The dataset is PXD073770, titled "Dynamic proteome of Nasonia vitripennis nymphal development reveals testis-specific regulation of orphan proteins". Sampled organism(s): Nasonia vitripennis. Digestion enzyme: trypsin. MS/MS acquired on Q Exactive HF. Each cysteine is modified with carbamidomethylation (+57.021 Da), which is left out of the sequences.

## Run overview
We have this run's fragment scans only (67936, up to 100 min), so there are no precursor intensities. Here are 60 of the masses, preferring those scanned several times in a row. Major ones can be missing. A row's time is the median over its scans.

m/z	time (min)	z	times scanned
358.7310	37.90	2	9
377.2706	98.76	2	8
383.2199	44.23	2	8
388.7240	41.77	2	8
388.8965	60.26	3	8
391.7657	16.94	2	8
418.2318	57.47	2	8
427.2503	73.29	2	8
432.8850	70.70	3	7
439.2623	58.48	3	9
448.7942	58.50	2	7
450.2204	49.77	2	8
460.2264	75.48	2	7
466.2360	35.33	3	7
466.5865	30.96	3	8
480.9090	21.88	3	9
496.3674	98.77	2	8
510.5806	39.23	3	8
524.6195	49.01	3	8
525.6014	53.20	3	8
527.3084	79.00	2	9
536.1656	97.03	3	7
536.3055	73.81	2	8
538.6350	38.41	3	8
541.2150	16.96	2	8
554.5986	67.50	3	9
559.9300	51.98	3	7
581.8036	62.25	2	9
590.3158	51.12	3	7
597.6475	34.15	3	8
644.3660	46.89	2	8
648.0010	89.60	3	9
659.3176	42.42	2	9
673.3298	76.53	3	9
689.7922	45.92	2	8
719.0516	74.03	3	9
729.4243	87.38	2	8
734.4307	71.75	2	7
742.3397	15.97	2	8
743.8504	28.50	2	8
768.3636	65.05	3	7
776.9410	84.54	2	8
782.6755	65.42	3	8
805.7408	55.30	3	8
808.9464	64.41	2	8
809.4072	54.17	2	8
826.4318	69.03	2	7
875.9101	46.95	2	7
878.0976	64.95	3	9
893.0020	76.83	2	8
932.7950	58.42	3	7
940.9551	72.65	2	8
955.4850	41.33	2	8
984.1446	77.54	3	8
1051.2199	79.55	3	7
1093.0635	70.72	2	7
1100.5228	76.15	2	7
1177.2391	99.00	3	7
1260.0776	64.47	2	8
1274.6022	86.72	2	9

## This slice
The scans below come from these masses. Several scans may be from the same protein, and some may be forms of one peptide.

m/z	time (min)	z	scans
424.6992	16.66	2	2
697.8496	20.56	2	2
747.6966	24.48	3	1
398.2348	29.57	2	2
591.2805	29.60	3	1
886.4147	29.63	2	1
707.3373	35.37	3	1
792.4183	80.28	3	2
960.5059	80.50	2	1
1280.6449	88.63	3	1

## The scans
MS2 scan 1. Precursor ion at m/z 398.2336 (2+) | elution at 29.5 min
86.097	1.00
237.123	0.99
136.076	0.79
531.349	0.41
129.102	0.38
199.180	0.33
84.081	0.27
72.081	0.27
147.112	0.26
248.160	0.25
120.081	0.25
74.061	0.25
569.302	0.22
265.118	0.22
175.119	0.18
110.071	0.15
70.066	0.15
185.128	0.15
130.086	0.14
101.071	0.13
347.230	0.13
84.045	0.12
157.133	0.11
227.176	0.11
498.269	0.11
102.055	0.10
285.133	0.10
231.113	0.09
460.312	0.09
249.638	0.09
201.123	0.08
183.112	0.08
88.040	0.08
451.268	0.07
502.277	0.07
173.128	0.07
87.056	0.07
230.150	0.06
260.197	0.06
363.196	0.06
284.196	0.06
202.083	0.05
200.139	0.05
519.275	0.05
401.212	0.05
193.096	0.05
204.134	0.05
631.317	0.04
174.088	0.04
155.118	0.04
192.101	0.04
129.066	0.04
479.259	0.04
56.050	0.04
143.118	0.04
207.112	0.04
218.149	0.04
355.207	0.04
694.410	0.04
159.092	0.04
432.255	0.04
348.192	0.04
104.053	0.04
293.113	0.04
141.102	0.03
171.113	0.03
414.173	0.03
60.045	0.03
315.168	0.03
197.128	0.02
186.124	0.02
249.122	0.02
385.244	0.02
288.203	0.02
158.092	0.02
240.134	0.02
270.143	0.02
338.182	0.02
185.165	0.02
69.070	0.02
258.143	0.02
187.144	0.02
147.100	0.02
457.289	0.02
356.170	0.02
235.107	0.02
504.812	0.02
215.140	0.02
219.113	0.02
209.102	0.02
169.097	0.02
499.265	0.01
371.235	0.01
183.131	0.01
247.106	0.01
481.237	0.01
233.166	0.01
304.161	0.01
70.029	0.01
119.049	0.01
What it could be:
1. TYALVTK - 99%
Protein: Neuroglian (A0A7M7TAD1)
Identified fragments: 86.097: imm(L/I), 237.123: a2, 136.076: imm(Y), 531.349: y5, 129.102: y1-H2O, 84.081: imm(K-NH3), 72.081: imm(V), 147.112: y1, 248.160: y2, 74.061: a1, 265.118: b2, 185.128: internal AL, 130.086: y1-NH3, 347.230: y3, 157.133: internal AL-CO, 460.312: y4, 201.123: internal VT, 183.112: internal VT-H2O, 173.128: internal VT-CO, 230.150: y2-H2O, 284.196: internal ALV, 207.112: internal YA-CO, 694.410: y6, 348.192: internal YAL, 385.244: internal ALVT, 235.107: internal YA, 247.106: b2-H2O

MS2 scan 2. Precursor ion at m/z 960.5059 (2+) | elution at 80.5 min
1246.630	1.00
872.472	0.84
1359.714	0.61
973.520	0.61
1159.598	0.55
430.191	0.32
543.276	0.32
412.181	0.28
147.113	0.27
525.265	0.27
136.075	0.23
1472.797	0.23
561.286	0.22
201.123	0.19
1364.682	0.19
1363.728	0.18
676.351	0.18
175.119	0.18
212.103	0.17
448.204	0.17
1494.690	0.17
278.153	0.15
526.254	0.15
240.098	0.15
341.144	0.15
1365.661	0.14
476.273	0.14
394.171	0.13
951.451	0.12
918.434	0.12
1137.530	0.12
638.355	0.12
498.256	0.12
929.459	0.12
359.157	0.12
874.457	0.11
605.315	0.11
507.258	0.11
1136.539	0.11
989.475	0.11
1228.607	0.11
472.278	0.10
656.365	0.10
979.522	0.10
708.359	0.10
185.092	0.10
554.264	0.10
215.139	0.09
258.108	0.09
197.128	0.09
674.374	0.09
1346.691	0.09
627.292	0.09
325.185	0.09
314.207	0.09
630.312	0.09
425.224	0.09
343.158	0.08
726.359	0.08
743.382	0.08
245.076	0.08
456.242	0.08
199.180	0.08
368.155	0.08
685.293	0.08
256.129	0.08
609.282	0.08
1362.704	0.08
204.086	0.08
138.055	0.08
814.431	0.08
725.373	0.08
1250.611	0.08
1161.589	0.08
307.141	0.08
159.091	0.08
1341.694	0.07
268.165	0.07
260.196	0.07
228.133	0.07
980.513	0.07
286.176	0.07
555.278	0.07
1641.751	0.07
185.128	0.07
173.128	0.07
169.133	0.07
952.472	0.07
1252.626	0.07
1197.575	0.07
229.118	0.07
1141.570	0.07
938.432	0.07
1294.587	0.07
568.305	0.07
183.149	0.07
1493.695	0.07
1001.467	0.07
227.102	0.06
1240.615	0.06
What it could be:
1. SSTTALLSWTPVAEETVK - 99%
Protein: Neuroglian (A0A7M7TAD1)
Identified fragments: 1246.630: y11, 872.472: y8, 1359.714: y12, 973.520: y9, 1159.598: y10, 430.191: b5-H2O, 543.276: b6-H2O, 147.113: y1, 1472.797: y13, 561.286: b6, 201.123: internal LS, 676.351: y6, 448.204: b5, 526.254: internal PVAEE, 476.273: y4, 359.157: b4-H2O, 605.315: y5, 656.365: b7-H2O, 258.108: b3-H2O, 197.128: internal PV, 674.374: b7, 314.207: internal LLS, 814.431: y15-NH3²⁺, 159.091: imm(W), 1341.694: y12-H2O, 268.165: internal PVA, 286.176: internal TAL, 185.128: internal AL, 173.128: internal LS-CO, 169.133: internal PV-CO

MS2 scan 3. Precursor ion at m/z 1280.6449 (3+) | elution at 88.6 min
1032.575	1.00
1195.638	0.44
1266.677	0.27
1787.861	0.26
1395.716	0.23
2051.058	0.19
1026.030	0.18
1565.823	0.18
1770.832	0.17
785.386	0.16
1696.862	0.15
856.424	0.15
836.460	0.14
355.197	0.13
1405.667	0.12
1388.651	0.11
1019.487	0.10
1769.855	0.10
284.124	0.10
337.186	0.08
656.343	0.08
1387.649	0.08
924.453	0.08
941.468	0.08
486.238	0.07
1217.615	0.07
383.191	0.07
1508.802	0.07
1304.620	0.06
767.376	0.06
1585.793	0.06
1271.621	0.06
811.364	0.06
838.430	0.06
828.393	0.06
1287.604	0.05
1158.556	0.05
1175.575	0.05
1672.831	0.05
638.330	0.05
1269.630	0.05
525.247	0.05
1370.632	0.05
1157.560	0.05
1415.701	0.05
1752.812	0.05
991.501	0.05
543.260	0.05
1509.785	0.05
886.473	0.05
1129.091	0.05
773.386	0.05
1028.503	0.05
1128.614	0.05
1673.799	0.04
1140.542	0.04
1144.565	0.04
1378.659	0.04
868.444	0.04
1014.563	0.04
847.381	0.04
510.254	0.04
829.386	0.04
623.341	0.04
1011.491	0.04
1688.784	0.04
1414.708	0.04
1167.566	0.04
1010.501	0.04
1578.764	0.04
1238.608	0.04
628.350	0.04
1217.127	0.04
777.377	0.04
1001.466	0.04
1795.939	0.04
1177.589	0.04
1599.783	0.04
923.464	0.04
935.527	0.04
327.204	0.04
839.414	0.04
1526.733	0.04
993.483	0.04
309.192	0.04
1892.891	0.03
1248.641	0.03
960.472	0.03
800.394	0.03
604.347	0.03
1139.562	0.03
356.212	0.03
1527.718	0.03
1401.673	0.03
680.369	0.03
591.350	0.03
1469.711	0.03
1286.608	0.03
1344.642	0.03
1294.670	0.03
What it could be:
1. FNGPPSEVLSFETPEGVPGTVMGLEAYPVGSTSMLLK as its M+2 isotope - 99%
Protein: Neuroglian (A0A7M7TAD1)
Identified fragments: 1032.575: y10, 1195.638: y11, 1266.677: y12, 1787.861: b17, 1395.716: y13, 2051.058: y20, 1026.030: y20²⁺, 1565.823: y15, 1770.832: b17-NH3, 1696.862: y16, 836.460: y8, 355.197: internal VPGT, 1405.667: b13, 1388.651: b13-NH3, 1769.855: b17-H2O, 284.124: internal PEG, 1387.649: b13-H2O, 924.453: b9-NH3, 941.468: b9, 486.238: internal PGTVM, 383.191: internal PEGV, 1508.802: y14, 1304.620: b12, 811.364: b8-NH3, 828.393: b8, 1287.604: b12-NH3, 1158.556: b11-NH3, 1175.575: b11, 1157.560: b11-H2O, 543.260: internal PGTVMG, 1028.503: b10, 1014.563: y10-H2O, 510.254: internal PPSEV, 623.341: internal PPSEVL, 1011.491: b10-NH3, 1688.784: b16, 1010.501: b10-H2O, 1217.127: y24²⁺, 1795.939: y17, 923.464: b9-H2O, 935.527: y9, 800.394: a8, 591.350: y5, 1286.608: b12-H2O

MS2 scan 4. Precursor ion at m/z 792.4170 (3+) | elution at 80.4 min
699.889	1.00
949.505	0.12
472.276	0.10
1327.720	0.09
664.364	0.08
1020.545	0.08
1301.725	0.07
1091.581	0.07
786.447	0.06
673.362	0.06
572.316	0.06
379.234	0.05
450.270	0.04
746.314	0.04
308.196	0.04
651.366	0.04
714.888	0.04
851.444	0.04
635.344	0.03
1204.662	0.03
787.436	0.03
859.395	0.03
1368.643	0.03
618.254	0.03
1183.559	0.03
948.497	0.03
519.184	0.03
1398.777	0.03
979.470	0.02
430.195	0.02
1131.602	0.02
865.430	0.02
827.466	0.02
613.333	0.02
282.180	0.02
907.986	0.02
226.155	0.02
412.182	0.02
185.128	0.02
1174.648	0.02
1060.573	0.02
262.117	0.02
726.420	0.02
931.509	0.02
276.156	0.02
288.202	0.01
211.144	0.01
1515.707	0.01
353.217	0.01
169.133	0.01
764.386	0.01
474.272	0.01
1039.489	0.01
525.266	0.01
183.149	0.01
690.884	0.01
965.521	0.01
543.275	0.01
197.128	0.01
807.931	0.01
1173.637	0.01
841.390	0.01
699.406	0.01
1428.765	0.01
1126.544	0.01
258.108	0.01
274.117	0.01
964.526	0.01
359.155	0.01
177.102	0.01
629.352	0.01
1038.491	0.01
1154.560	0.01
Relative to scan 2, the neutral mass is about 455.23 Da heavier. Shifted by that mass: that scan's y6 to 1131.602 (y10 here), y8 to 1327.720 (y12 here), y9 to 1428.765 (y13 here).
What it could be:
1. SSTTALLSWTPVAEETVKGELR - 90%
Protein: Neuroglian (A0A7M7TAD1)
Identified fragments: 1327.720: y12, 664.364: y12²⁺, 714.888: y13²⁺, 851.444: y15²⁺, 430.195: b5-H2O, 1131.602: y10, 907.986: y16²⁺, 1060.573: y9, 288.202: y2, 474.272: y4, 543.275: b6-H2O, 807.931: y14²⁺, 1428.765: y13, 258.108: b3-H2O, 964.526: y17²⁺, 359.155: b4-H2O
Probably co-isolated: AIPPLAAYLTPQATR, 2+, precursor 791.95. Ions: 185.128: b2, 282.180: b3, 379.234: b4, 572.316: y5, 673.362: y6, 786.447: y7, 949.505: y8, 1020.545: y9, 1091.581: y10, 1204.662: y11, 1301.725: y12, 1398.777: y13

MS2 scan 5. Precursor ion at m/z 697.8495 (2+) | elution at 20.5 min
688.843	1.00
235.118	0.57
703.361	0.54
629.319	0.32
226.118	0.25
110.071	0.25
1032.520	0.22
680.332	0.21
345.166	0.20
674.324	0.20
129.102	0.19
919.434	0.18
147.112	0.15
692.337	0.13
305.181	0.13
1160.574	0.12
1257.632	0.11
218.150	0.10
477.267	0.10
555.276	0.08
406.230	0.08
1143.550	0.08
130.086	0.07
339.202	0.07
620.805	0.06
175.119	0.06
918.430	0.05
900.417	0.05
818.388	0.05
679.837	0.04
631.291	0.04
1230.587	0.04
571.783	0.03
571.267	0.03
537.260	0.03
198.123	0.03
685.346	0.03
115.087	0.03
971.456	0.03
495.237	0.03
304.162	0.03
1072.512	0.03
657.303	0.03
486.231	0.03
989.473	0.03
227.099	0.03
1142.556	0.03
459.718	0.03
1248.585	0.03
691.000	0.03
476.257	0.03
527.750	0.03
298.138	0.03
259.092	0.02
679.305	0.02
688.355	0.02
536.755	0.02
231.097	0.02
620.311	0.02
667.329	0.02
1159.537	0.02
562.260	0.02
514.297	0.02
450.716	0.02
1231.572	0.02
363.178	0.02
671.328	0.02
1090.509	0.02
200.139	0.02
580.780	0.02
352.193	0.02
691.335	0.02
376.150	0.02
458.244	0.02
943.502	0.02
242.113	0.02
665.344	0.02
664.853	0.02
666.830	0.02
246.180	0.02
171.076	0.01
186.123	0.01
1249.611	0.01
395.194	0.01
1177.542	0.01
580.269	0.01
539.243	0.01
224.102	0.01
What it could be:
1. HPQITDPEATSAK - 99%
Protein: Neuroglian (A0A7M7TAD1)
Identified fragments: 688.843: precursor-H2O²⁺, 235.118: b2, 703.361: y7, 629.319: y12²⁺, 226.118: internal PQ, 110.071: imm(H), 1032.520: y10, 345.166: b3-H2O, 674.324: b6-H2O, 129.102: y1-H2O, 919.434: y9, 147.112: y1, 692.337: b6, 305.181: y3, 1160.574: y11, 1257.632: y12, 218.150: y2, 477.267: y5, 555.276: internal PQITD, 406.230: y4, 1143.550: y11-NH3, 130.086: y1-NH3, 339.202: internal PQI, 620.805: y12-NH3²⁺, 918.430: b8, 900.417: b8-H2O, 818.388: y8, 571.783: y11-H2O²⁺, 198.123: internal PQ-CO, 685.346: y7-H2O, 971.456: b9-H2O, 495.237: b9²⁺, 1072.512: b10-H2O, 486.231: b9-H2O²⁺, 989.473: b9, 1142.556: y11-H2O, 459.718: b8²⁺, 1248.585: b12, 476.257: b4, 298.138: internal PEA, 536.755: b10-H2O²⁺, 620.311: y12-H2O²⁺, 1159.537: b11-H2O, 450.716: b8-H2O²⁺, 363.178: b3, 1090.509: b10, 200.139: y2-H2O, 395.194: b7²⁺, 1177.542: b11, 580.269: b11-H2O²⁺

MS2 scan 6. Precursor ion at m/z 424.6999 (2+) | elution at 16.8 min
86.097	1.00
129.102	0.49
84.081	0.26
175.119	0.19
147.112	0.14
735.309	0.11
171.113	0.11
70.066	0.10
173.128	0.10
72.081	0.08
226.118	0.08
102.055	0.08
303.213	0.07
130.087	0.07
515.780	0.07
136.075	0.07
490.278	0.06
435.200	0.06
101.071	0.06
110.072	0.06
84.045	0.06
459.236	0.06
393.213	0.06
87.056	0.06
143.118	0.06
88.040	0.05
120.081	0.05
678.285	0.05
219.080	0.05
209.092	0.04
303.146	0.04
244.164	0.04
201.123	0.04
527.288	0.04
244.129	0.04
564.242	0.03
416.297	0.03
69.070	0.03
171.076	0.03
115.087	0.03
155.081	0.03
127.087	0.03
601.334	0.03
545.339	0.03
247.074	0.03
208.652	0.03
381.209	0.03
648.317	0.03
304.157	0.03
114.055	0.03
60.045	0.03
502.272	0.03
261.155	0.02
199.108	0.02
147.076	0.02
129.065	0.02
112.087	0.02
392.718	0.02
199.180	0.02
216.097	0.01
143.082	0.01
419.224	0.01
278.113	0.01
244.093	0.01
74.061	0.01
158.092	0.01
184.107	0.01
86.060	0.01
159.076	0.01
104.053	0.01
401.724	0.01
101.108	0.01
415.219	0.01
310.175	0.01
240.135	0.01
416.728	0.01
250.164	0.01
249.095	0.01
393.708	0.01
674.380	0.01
What it could be:
1. IGNEMER - 99%
Protein: Neuroglian (A0A7M7TAD1)
Identified fragments: 86.097: imm(L/I), 175.119: y1, 735.309: y6, 171.113: b2, 102.055: imm(E), 435.200: y3, 84.045: imm(E-H2O), 87.056: imm(N), 143.118: a2, 678.285: y5, 564.242: y4, 304.157: y2, 112.087: imm(R-NH3), 158.092: y1-NH3, 104.053: imm(M)

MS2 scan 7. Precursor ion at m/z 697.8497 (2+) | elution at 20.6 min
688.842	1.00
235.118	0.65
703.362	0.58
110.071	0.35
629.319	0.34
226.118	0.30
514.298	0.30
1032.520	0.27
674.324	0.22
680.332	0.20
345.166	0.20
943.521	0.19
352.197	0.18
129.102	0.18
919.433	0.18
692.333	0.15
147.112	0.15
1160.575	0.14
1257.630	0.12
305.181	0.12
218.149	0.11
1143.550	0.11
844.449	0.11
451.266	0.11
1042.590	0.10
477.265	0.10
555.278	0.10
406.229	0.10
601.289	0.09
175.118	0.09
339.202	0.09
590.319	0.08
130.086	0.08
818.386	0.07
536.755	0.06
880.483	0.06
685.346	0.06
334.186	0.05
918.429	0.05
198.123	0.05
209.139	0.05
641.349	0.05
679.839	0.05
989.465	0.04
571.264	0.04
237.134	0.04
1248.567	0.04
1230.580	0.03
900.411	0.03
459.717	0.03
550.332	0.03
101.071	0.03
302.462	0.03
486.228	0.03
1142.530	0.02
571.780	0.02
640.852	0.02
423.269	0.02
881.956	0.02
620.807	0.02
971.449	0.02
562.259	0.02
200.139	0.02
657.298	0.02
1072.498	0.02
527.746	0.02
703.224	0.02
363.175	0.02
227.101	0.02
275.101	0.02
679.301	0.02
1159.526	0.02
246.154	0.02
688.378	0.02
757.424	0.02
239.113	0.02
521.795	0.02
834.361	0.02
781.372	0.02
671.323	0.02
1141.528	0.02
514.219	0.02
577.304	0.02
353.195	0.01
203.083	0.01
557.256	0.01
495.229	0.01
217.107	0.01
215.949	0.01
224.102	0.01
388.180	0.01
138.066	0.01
Same precursor as scan 5 and at about the same time. The peaks in common include that scan's y5, y7, y8, y9, y10, y11, y12 and y12²⁺.
What it could be:
1. HPQITDPEATSAK - 99%
Protein: Neuroglian (A0A7M7TAD1)
Identified fragments: 688.842: precursor-H2O²⁺, 235.118: b2, 703.362: y7, 110.071: imm(H), 629.319: y12²⁺, 226.118: internal PQ, 1032.520: y10, 674.324: b6-H2O, 345.166: b3-H2O, 129.102: y1-H2O, 919.433: y9, 692.333: b6, 147.112: y1, 1160.575: y11, 1257.630: y12, 305.181: y3, 218.149: y2, 1143.550: y11-NH3, 477.265: y5, 555.278: internal PQITD, 406.229: y4, 339.202: internal PQI, 130.086: y1-NH3, 818.386: y8, 536.755: b10-H2O²⁺, 685.346: y7-H2O, 918.429: b8, 198.123: internal PQ-CO, 989.465: b9, 1230.580: b12-H2O, 900.411: b8-H2O, 459.717: b8²⁺, 101.071: imm(Q), 486.228: b9-H2O²⁺, 620.807: y12-NH3²⁺, 971.449: b9-H2O, 200.139: y2-H2O, 1072.498: b10-H2O, 363.175: b3, 227.101: internal PE, 1159.526: b11-H2O, 577.304: b5, 557.256: internal PEATSA, 217.107: b2-H2O

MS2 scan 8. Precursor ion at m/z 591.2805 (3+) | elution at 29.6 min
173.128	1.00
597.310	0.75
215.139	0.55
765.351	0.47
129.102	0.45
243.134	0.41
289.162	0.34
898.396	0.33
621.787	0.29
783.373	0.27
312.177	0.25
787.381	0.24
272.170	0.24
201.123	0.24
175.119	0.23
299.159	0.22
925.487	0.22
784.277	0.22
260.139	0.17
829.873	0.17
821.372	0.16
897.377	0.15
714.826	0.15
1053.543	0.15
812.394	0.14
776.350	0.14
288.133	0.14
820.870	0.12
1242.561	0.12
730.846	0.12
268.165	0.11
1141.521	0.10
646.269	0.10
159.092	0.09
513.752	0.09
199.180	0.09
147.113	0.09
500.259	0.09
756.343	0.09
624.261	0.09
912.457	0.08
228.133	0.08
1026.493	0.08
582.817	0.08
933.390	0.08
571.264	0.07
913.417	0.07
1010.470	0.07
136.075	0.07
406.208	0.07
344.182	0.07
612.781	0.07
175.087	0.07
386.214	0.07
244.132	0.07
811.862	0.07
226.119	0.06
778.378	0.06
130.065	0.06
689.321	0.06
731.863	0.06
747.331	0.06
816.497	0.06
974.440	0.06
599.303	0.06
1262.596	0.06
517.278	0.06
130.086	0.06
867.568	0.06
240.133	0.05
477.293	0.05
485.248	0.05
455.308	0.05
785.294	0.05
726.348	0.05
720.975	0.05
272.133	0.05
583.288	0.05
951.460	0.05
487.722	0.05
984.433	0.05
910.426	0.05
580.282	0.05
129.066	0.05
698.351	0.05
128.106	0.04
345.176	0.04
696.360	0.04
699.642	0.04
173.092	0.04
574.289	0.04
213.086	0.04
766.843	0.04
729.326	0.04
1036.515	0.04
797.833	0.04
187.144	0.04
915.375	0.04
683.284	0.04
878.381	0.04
What it could be:
1. IETWTDKDGEPNNPR - 99%
Protein: Neuroglian (A0A7M7TAD1)
Identified fragments: 597.310: y5, 215.139: a2, 765.351: y13²⁺, 243.134: b2, 898.396: y8, 621.787: y11²⁺, 783.373: y7, 272.170: y2, 175.119: y1, 299.159: y5²⁺, 260.139: internal TW-CO, 829.873: y14²⁺, 821.372: y14-H2O²⁺ M+1, 714.826: y12²⁺, 288.133: internal TW, 820.870: y14-H2O²⁺, 1242.561: y11, 1141.521: y10, 159.092: imm(W), 513.752: y9²⁺, 500.259: y4, 756.343: y13-H2O²⁺, 1026.493: y9, 571.264: y10²⁺, 344.182: b3, 612.781: y11-H2O²⁺, 386.214: y3, 726.348: y6, 580.282: y5-NH3, 345.176: internal TDK

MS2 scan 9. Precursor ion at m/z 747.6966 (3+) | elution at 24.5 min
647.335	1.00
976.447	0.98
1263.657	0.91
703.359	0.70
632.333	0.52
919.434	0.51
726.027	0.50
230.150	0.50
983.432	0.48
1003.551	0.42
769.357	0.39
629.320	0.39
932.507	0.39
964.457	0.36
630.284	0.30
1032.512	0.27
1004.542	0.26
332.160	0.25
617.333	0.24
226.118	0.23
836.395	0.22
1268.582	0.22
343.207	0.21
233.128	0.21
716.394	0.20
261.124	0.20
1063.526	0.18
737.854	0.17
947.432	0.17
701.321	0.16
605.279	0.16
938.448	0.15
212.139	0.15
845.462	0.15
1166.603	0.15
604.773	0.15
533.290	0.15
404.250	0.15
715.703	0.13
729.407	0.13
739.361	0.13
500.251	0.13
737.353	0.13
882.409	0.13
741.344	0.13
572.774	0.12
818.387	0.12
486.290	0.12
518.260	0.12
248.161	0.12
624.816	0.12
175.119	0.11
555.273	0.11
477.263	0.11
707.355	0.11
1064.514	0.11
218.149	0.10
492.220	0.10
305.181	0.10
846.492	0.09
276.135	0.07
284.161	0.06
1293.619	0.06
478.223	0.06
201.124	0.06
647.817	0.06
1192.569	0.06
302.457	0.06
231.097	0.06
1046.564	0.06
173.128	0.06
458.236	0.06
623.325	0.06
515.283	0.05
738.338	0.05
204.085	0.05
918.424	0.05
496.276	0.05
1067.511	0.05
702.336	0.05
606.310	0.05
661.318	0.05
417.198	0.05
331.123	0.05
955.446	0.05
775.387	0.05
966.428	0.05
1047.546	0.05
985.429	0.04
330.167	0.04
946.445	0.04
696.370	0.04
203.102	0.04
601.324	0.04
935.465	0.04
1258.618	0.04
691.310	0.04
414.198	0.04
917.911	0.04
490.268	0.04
What it could be:
1. IGNEM(ox)ERHPQITDPEATSAK as its M+1 isotope - 98%
Protein: Neuroglian (A0A7M7TAD1)
Identified fragments: 703.359: y7, 919.434: y9, 726.027: precursor-CH4SO³⁺, 983.432: b8, 769.357: b13²⁺, 629.320: y12²⁺, 1032.512: y10, 605.279: b10²⁺ M+1, 604.773: b10²⁺, 882.409: b15²⁺, 741.344: precursor-H2O³⁺, 818.387: y8, 555.273: internal PQITD, 477.263: y5, 218.149: y2, 492.220: b8²⁺, 305.181: y3, 201.124: y2-NH3, 606.310: y6, 661.318: b11²⁺, 330.167: internal ITD, 414.198: b4, 917.911: b16²⁺

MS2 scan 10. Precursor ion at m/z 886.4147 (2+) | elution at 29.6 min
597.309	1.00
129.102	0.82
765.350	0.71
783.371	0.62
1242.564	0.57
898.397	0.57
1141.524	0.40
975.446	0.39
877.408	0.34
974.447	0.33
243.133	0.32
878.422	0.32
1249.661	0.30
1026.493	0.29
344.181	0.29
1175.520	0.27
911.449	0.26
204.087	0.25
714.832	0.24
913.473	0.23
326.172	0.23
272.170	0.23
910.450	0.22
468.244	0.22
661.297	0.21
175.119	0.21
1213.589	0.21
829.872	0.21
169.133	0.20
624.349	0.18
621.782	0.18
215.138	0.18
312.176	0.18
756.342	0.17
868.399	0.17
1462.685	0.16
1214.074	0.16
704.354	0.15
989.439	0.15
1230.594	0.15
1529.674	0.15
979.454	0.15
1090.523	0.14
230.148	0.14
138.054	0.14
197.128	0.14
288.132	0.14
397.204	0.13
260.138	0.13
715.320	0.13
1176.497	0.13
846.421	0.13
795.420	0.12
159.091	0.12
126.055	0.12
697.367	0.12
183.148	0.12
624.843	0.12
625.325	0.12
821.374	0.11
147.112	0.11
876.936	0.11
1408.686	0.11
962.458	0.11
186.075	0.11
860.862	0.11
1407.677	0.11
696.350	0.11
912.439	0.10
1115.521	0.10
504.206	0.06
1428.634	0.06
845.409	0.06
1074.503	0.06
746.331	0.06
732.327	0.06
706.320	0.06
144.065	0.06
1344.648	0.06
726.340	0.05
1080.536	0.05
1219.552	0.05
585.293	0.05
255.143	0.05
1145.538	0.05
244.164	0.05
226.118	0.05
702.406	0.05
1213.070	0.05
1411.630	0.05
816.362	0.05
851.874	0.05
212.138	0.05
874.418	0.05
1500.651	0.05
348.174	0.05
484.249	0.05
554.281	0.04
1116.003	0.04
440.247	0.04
The same neutral mass as scan 8, at another charge and at about the same time. The peaks in common include that scan's y8, y9, y10, y11, y11²⁺, y12²⁺, y13²⁺ and y14²⁺.
What it could be:
1. IETWTDKDGEPNNPR - 99%
Protein: Neuroglian (A0A7M7TAD1)
Identified fragments: 597.309: y5, 765.350: y13²⁺, 783.371: y7, 1242.564: y11, 898.397: y8, 1141.524: y10, 877.408: precursor-H2O²⁺, 243.133: b2, 1026.493: y9, 344.181: b3, 1175.520: b10, 714.832: y12²⁺, 326.172: b3-H2O, 272.170: y2, 175.119: y1, 829.872: y14²⁺, 621.782: y11²⁺, 215.138: a2, 756.342: y13-H2O²⁺, 989.439: b8, 1529.674: y13, 288.132: internal TW, 260.138: internal TW-CO, 159.091: imm(W), 504.206: internal TWTD, 1428.634: y12, 746.331: b6, 706.320: y12-NH3²⁺, 726.340: y6, 255.143: y2-NH3, 1411.630: y12-NH3, 874.418: b7, 1500.651: b13

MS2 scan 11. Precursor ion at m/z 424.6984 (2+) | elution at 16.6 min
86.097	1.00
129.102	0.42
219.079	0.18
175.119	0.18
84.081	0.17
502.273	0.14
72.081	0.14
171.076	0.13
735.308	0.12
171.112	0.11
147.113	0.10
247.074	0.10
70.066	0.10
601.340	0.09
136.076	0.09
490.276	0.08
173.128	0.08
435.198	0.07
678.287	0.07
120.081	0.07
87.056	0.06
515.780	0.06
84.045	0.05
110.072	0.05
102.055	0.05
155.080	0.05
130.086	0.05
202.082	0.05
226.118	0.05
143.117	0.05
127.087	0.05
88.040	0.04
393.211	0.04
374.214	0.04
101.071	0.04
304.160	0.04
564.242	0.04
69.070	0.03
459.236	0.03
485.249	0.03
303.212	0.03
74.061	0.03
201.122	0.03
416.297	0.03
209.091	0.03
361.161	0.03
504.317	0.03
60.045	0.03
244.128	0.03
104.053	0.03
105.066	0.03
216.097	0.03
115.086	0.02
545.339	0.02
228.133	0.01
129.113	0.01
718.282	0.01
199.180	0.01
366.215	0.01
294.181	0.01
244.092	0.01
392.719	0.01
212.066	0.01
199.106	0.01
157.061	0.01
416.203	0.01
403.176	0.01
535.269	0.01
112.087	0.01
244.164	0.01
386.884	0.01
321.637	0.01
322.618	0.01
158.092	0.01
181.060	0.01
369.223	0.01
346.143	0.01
The same precursor as scan 6 and at about the same time. Shared peaks include scan 6's b2, y1, y2, y3, y4, y5 and y6.
What it could be:
1. IGNEMER - 99%
Protein: Neuroglian (A0A7M7TAD1)
Identified fragments: 86.097: imm(L/I), 175.119: y1, 735.308: y6, 171.112: b2, 435.198: y3, 678.287: y5, 87.056: imm(N), 84.045: imm(E-H2O), 102.055: imm(E), 143.117: a2, 304.160: y2, 564.242: y4, 104.053: imm(M), 129.113: imm(R), 718.282: y6-NH3, 112.087: imm(R-NH3), 158.092: y1-NH3

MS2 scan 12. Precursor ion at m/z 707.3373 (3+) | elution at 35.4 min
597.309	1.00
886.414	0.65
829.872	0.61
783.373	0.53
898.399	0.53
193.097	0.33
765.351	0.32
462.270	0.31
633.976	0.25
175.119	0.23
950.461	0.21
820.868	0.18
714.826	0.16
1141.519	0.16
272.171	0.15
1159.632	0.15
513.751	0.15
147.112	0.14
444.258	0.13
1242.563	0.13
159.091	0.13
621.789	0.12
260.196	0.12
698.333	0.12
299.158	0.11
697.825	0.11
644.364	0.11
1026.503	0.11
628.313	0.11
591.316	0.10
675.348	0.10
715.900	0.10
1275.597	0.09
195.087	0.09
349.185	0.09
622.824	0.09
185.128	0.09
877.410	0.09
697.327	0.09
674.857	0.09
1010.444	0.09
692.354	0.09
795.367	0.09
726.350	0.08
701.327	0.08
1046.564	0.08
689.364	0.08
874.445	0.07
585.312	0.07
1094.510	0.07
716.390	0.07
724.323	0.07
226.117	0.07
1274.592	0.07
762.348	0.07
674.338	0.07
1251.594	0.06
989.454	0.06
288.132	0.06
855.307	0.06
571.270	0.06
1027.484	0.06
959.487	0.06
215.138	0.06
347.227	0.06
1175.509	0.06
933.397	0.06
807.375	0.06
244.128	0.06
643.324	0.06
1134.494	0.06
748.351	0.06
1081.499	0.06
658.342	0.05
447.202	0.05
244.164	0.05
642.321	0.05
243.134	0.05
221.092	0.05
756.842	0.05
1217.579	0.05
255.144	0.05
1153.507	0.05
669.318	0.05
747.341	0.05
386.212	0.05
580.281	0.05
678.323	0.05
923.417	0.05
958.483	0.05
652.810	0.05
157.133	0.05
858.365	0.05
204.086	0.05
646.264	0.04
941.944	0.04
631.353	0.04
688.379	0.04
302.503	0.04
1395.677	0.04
Against scan 8, the neutral mass is about 348.17 Da heavier. Shared peaks include scan 8's y9²⁺, y10, y10²⁺, y11, y11²⁺, y12²⁺, y13²⁺ and y14²⁺. Moved by the same mass: that scan's b2 to 591.316 (b5 here), b3 to 692.354 (b6 here).
What it could be:
1. GYKIETWTDKDGEPNNPR - 99%
Protein: Neuroglian (A0A7M7TAD1)
Identified fragments: 597.309: y5, 886.414: y15²⁺, 829.872: y14²⁺, 783.373: y7, 898.399: y8, 193.097: a2, 765.351: y13²⁺, 462.270: b4, 633.976: y16³⁺, 175.119: y1, 950.461: y16²⁺, 820.868: y14-H2O²⁺, 714.826: y12²⁺, 1141.519: y10, 272.171: y2, 513.751: y9²⁺, 444.258: b4-H2O, 1242.563: y11, 159.091: imm(W), 621.789: y11²⁺, 698.333: b12²⁺ M+1, 299.158: y5²⁺, 697.825: b12²⁺, 1026.503: y9, 591.316: b5, 349.185: b3, 877.410: y15-H2O²⁺, 692.354: b6, 726.350: y6, 1094.510: b9, 762.348: b13²⁺, 288.132: internal TW, 571.270: y10²⁺, 215.138: internal IE-CO, 244.128: internal DK, 243.134: internal IE, 221.092: b2, 756.842: y13-NH3²⁺, 255.144: y2-NH3, 669.318: b11²⁺, 386.212: y3, 580.281: y5-NH3, 941.944: y16-NH3²⁺

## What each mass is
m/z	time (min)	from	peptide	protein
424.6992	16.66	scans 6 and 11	IGNEMER	Neuroglian (A0A7M7TAD1)
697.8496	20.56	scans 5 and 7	HPQITDPEATSAK	Neuroglian (A0A7M7TAD1)
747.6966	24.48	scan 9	IGNEM(ox)ERHPQITDPEATSAK as its M+1 isotope	Neuroglian (A0A7M7TAD1)
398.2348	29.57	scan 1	TYALVTK	Neuroglian (A0A7M7TAD1)
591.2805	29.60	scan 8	IETWTDKDGEPNNPR	Neuroglian (A0A7M7TAD1)
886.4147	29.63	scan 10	IETWTDKDGEPNNPR	Neuroglian (A0A7M7TAD1)
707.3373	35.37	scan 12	GYKIETWTDKDGEPNNPR	Neuroglian (A0A7M7TAD1)
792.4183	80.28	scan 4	SSTTALLSWTPVAEETVKGELR	Neuroglian (A0A7M7TAD1)
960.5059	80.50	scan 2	SSTTALLSWTPVAEETVK	Neuroglian (A0A7M7TAD1)
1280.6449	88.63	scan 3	FNGPPSEVLSFETPEGVPGTVMGLEAYPVGSTSMLLK as its M+2 isotope	Neuroglian (A0A7M7TAD1)

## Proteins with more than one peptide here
- Scans 1, 2, 3, 4, 5, 6, 7, 8, 9, 10, 11 and 12: 9 peptides of Neuroglian (A0A7M7TAD1). These scans cover residues 823-862, 872-878, 896-932 and 958-977 of its 1254 residues.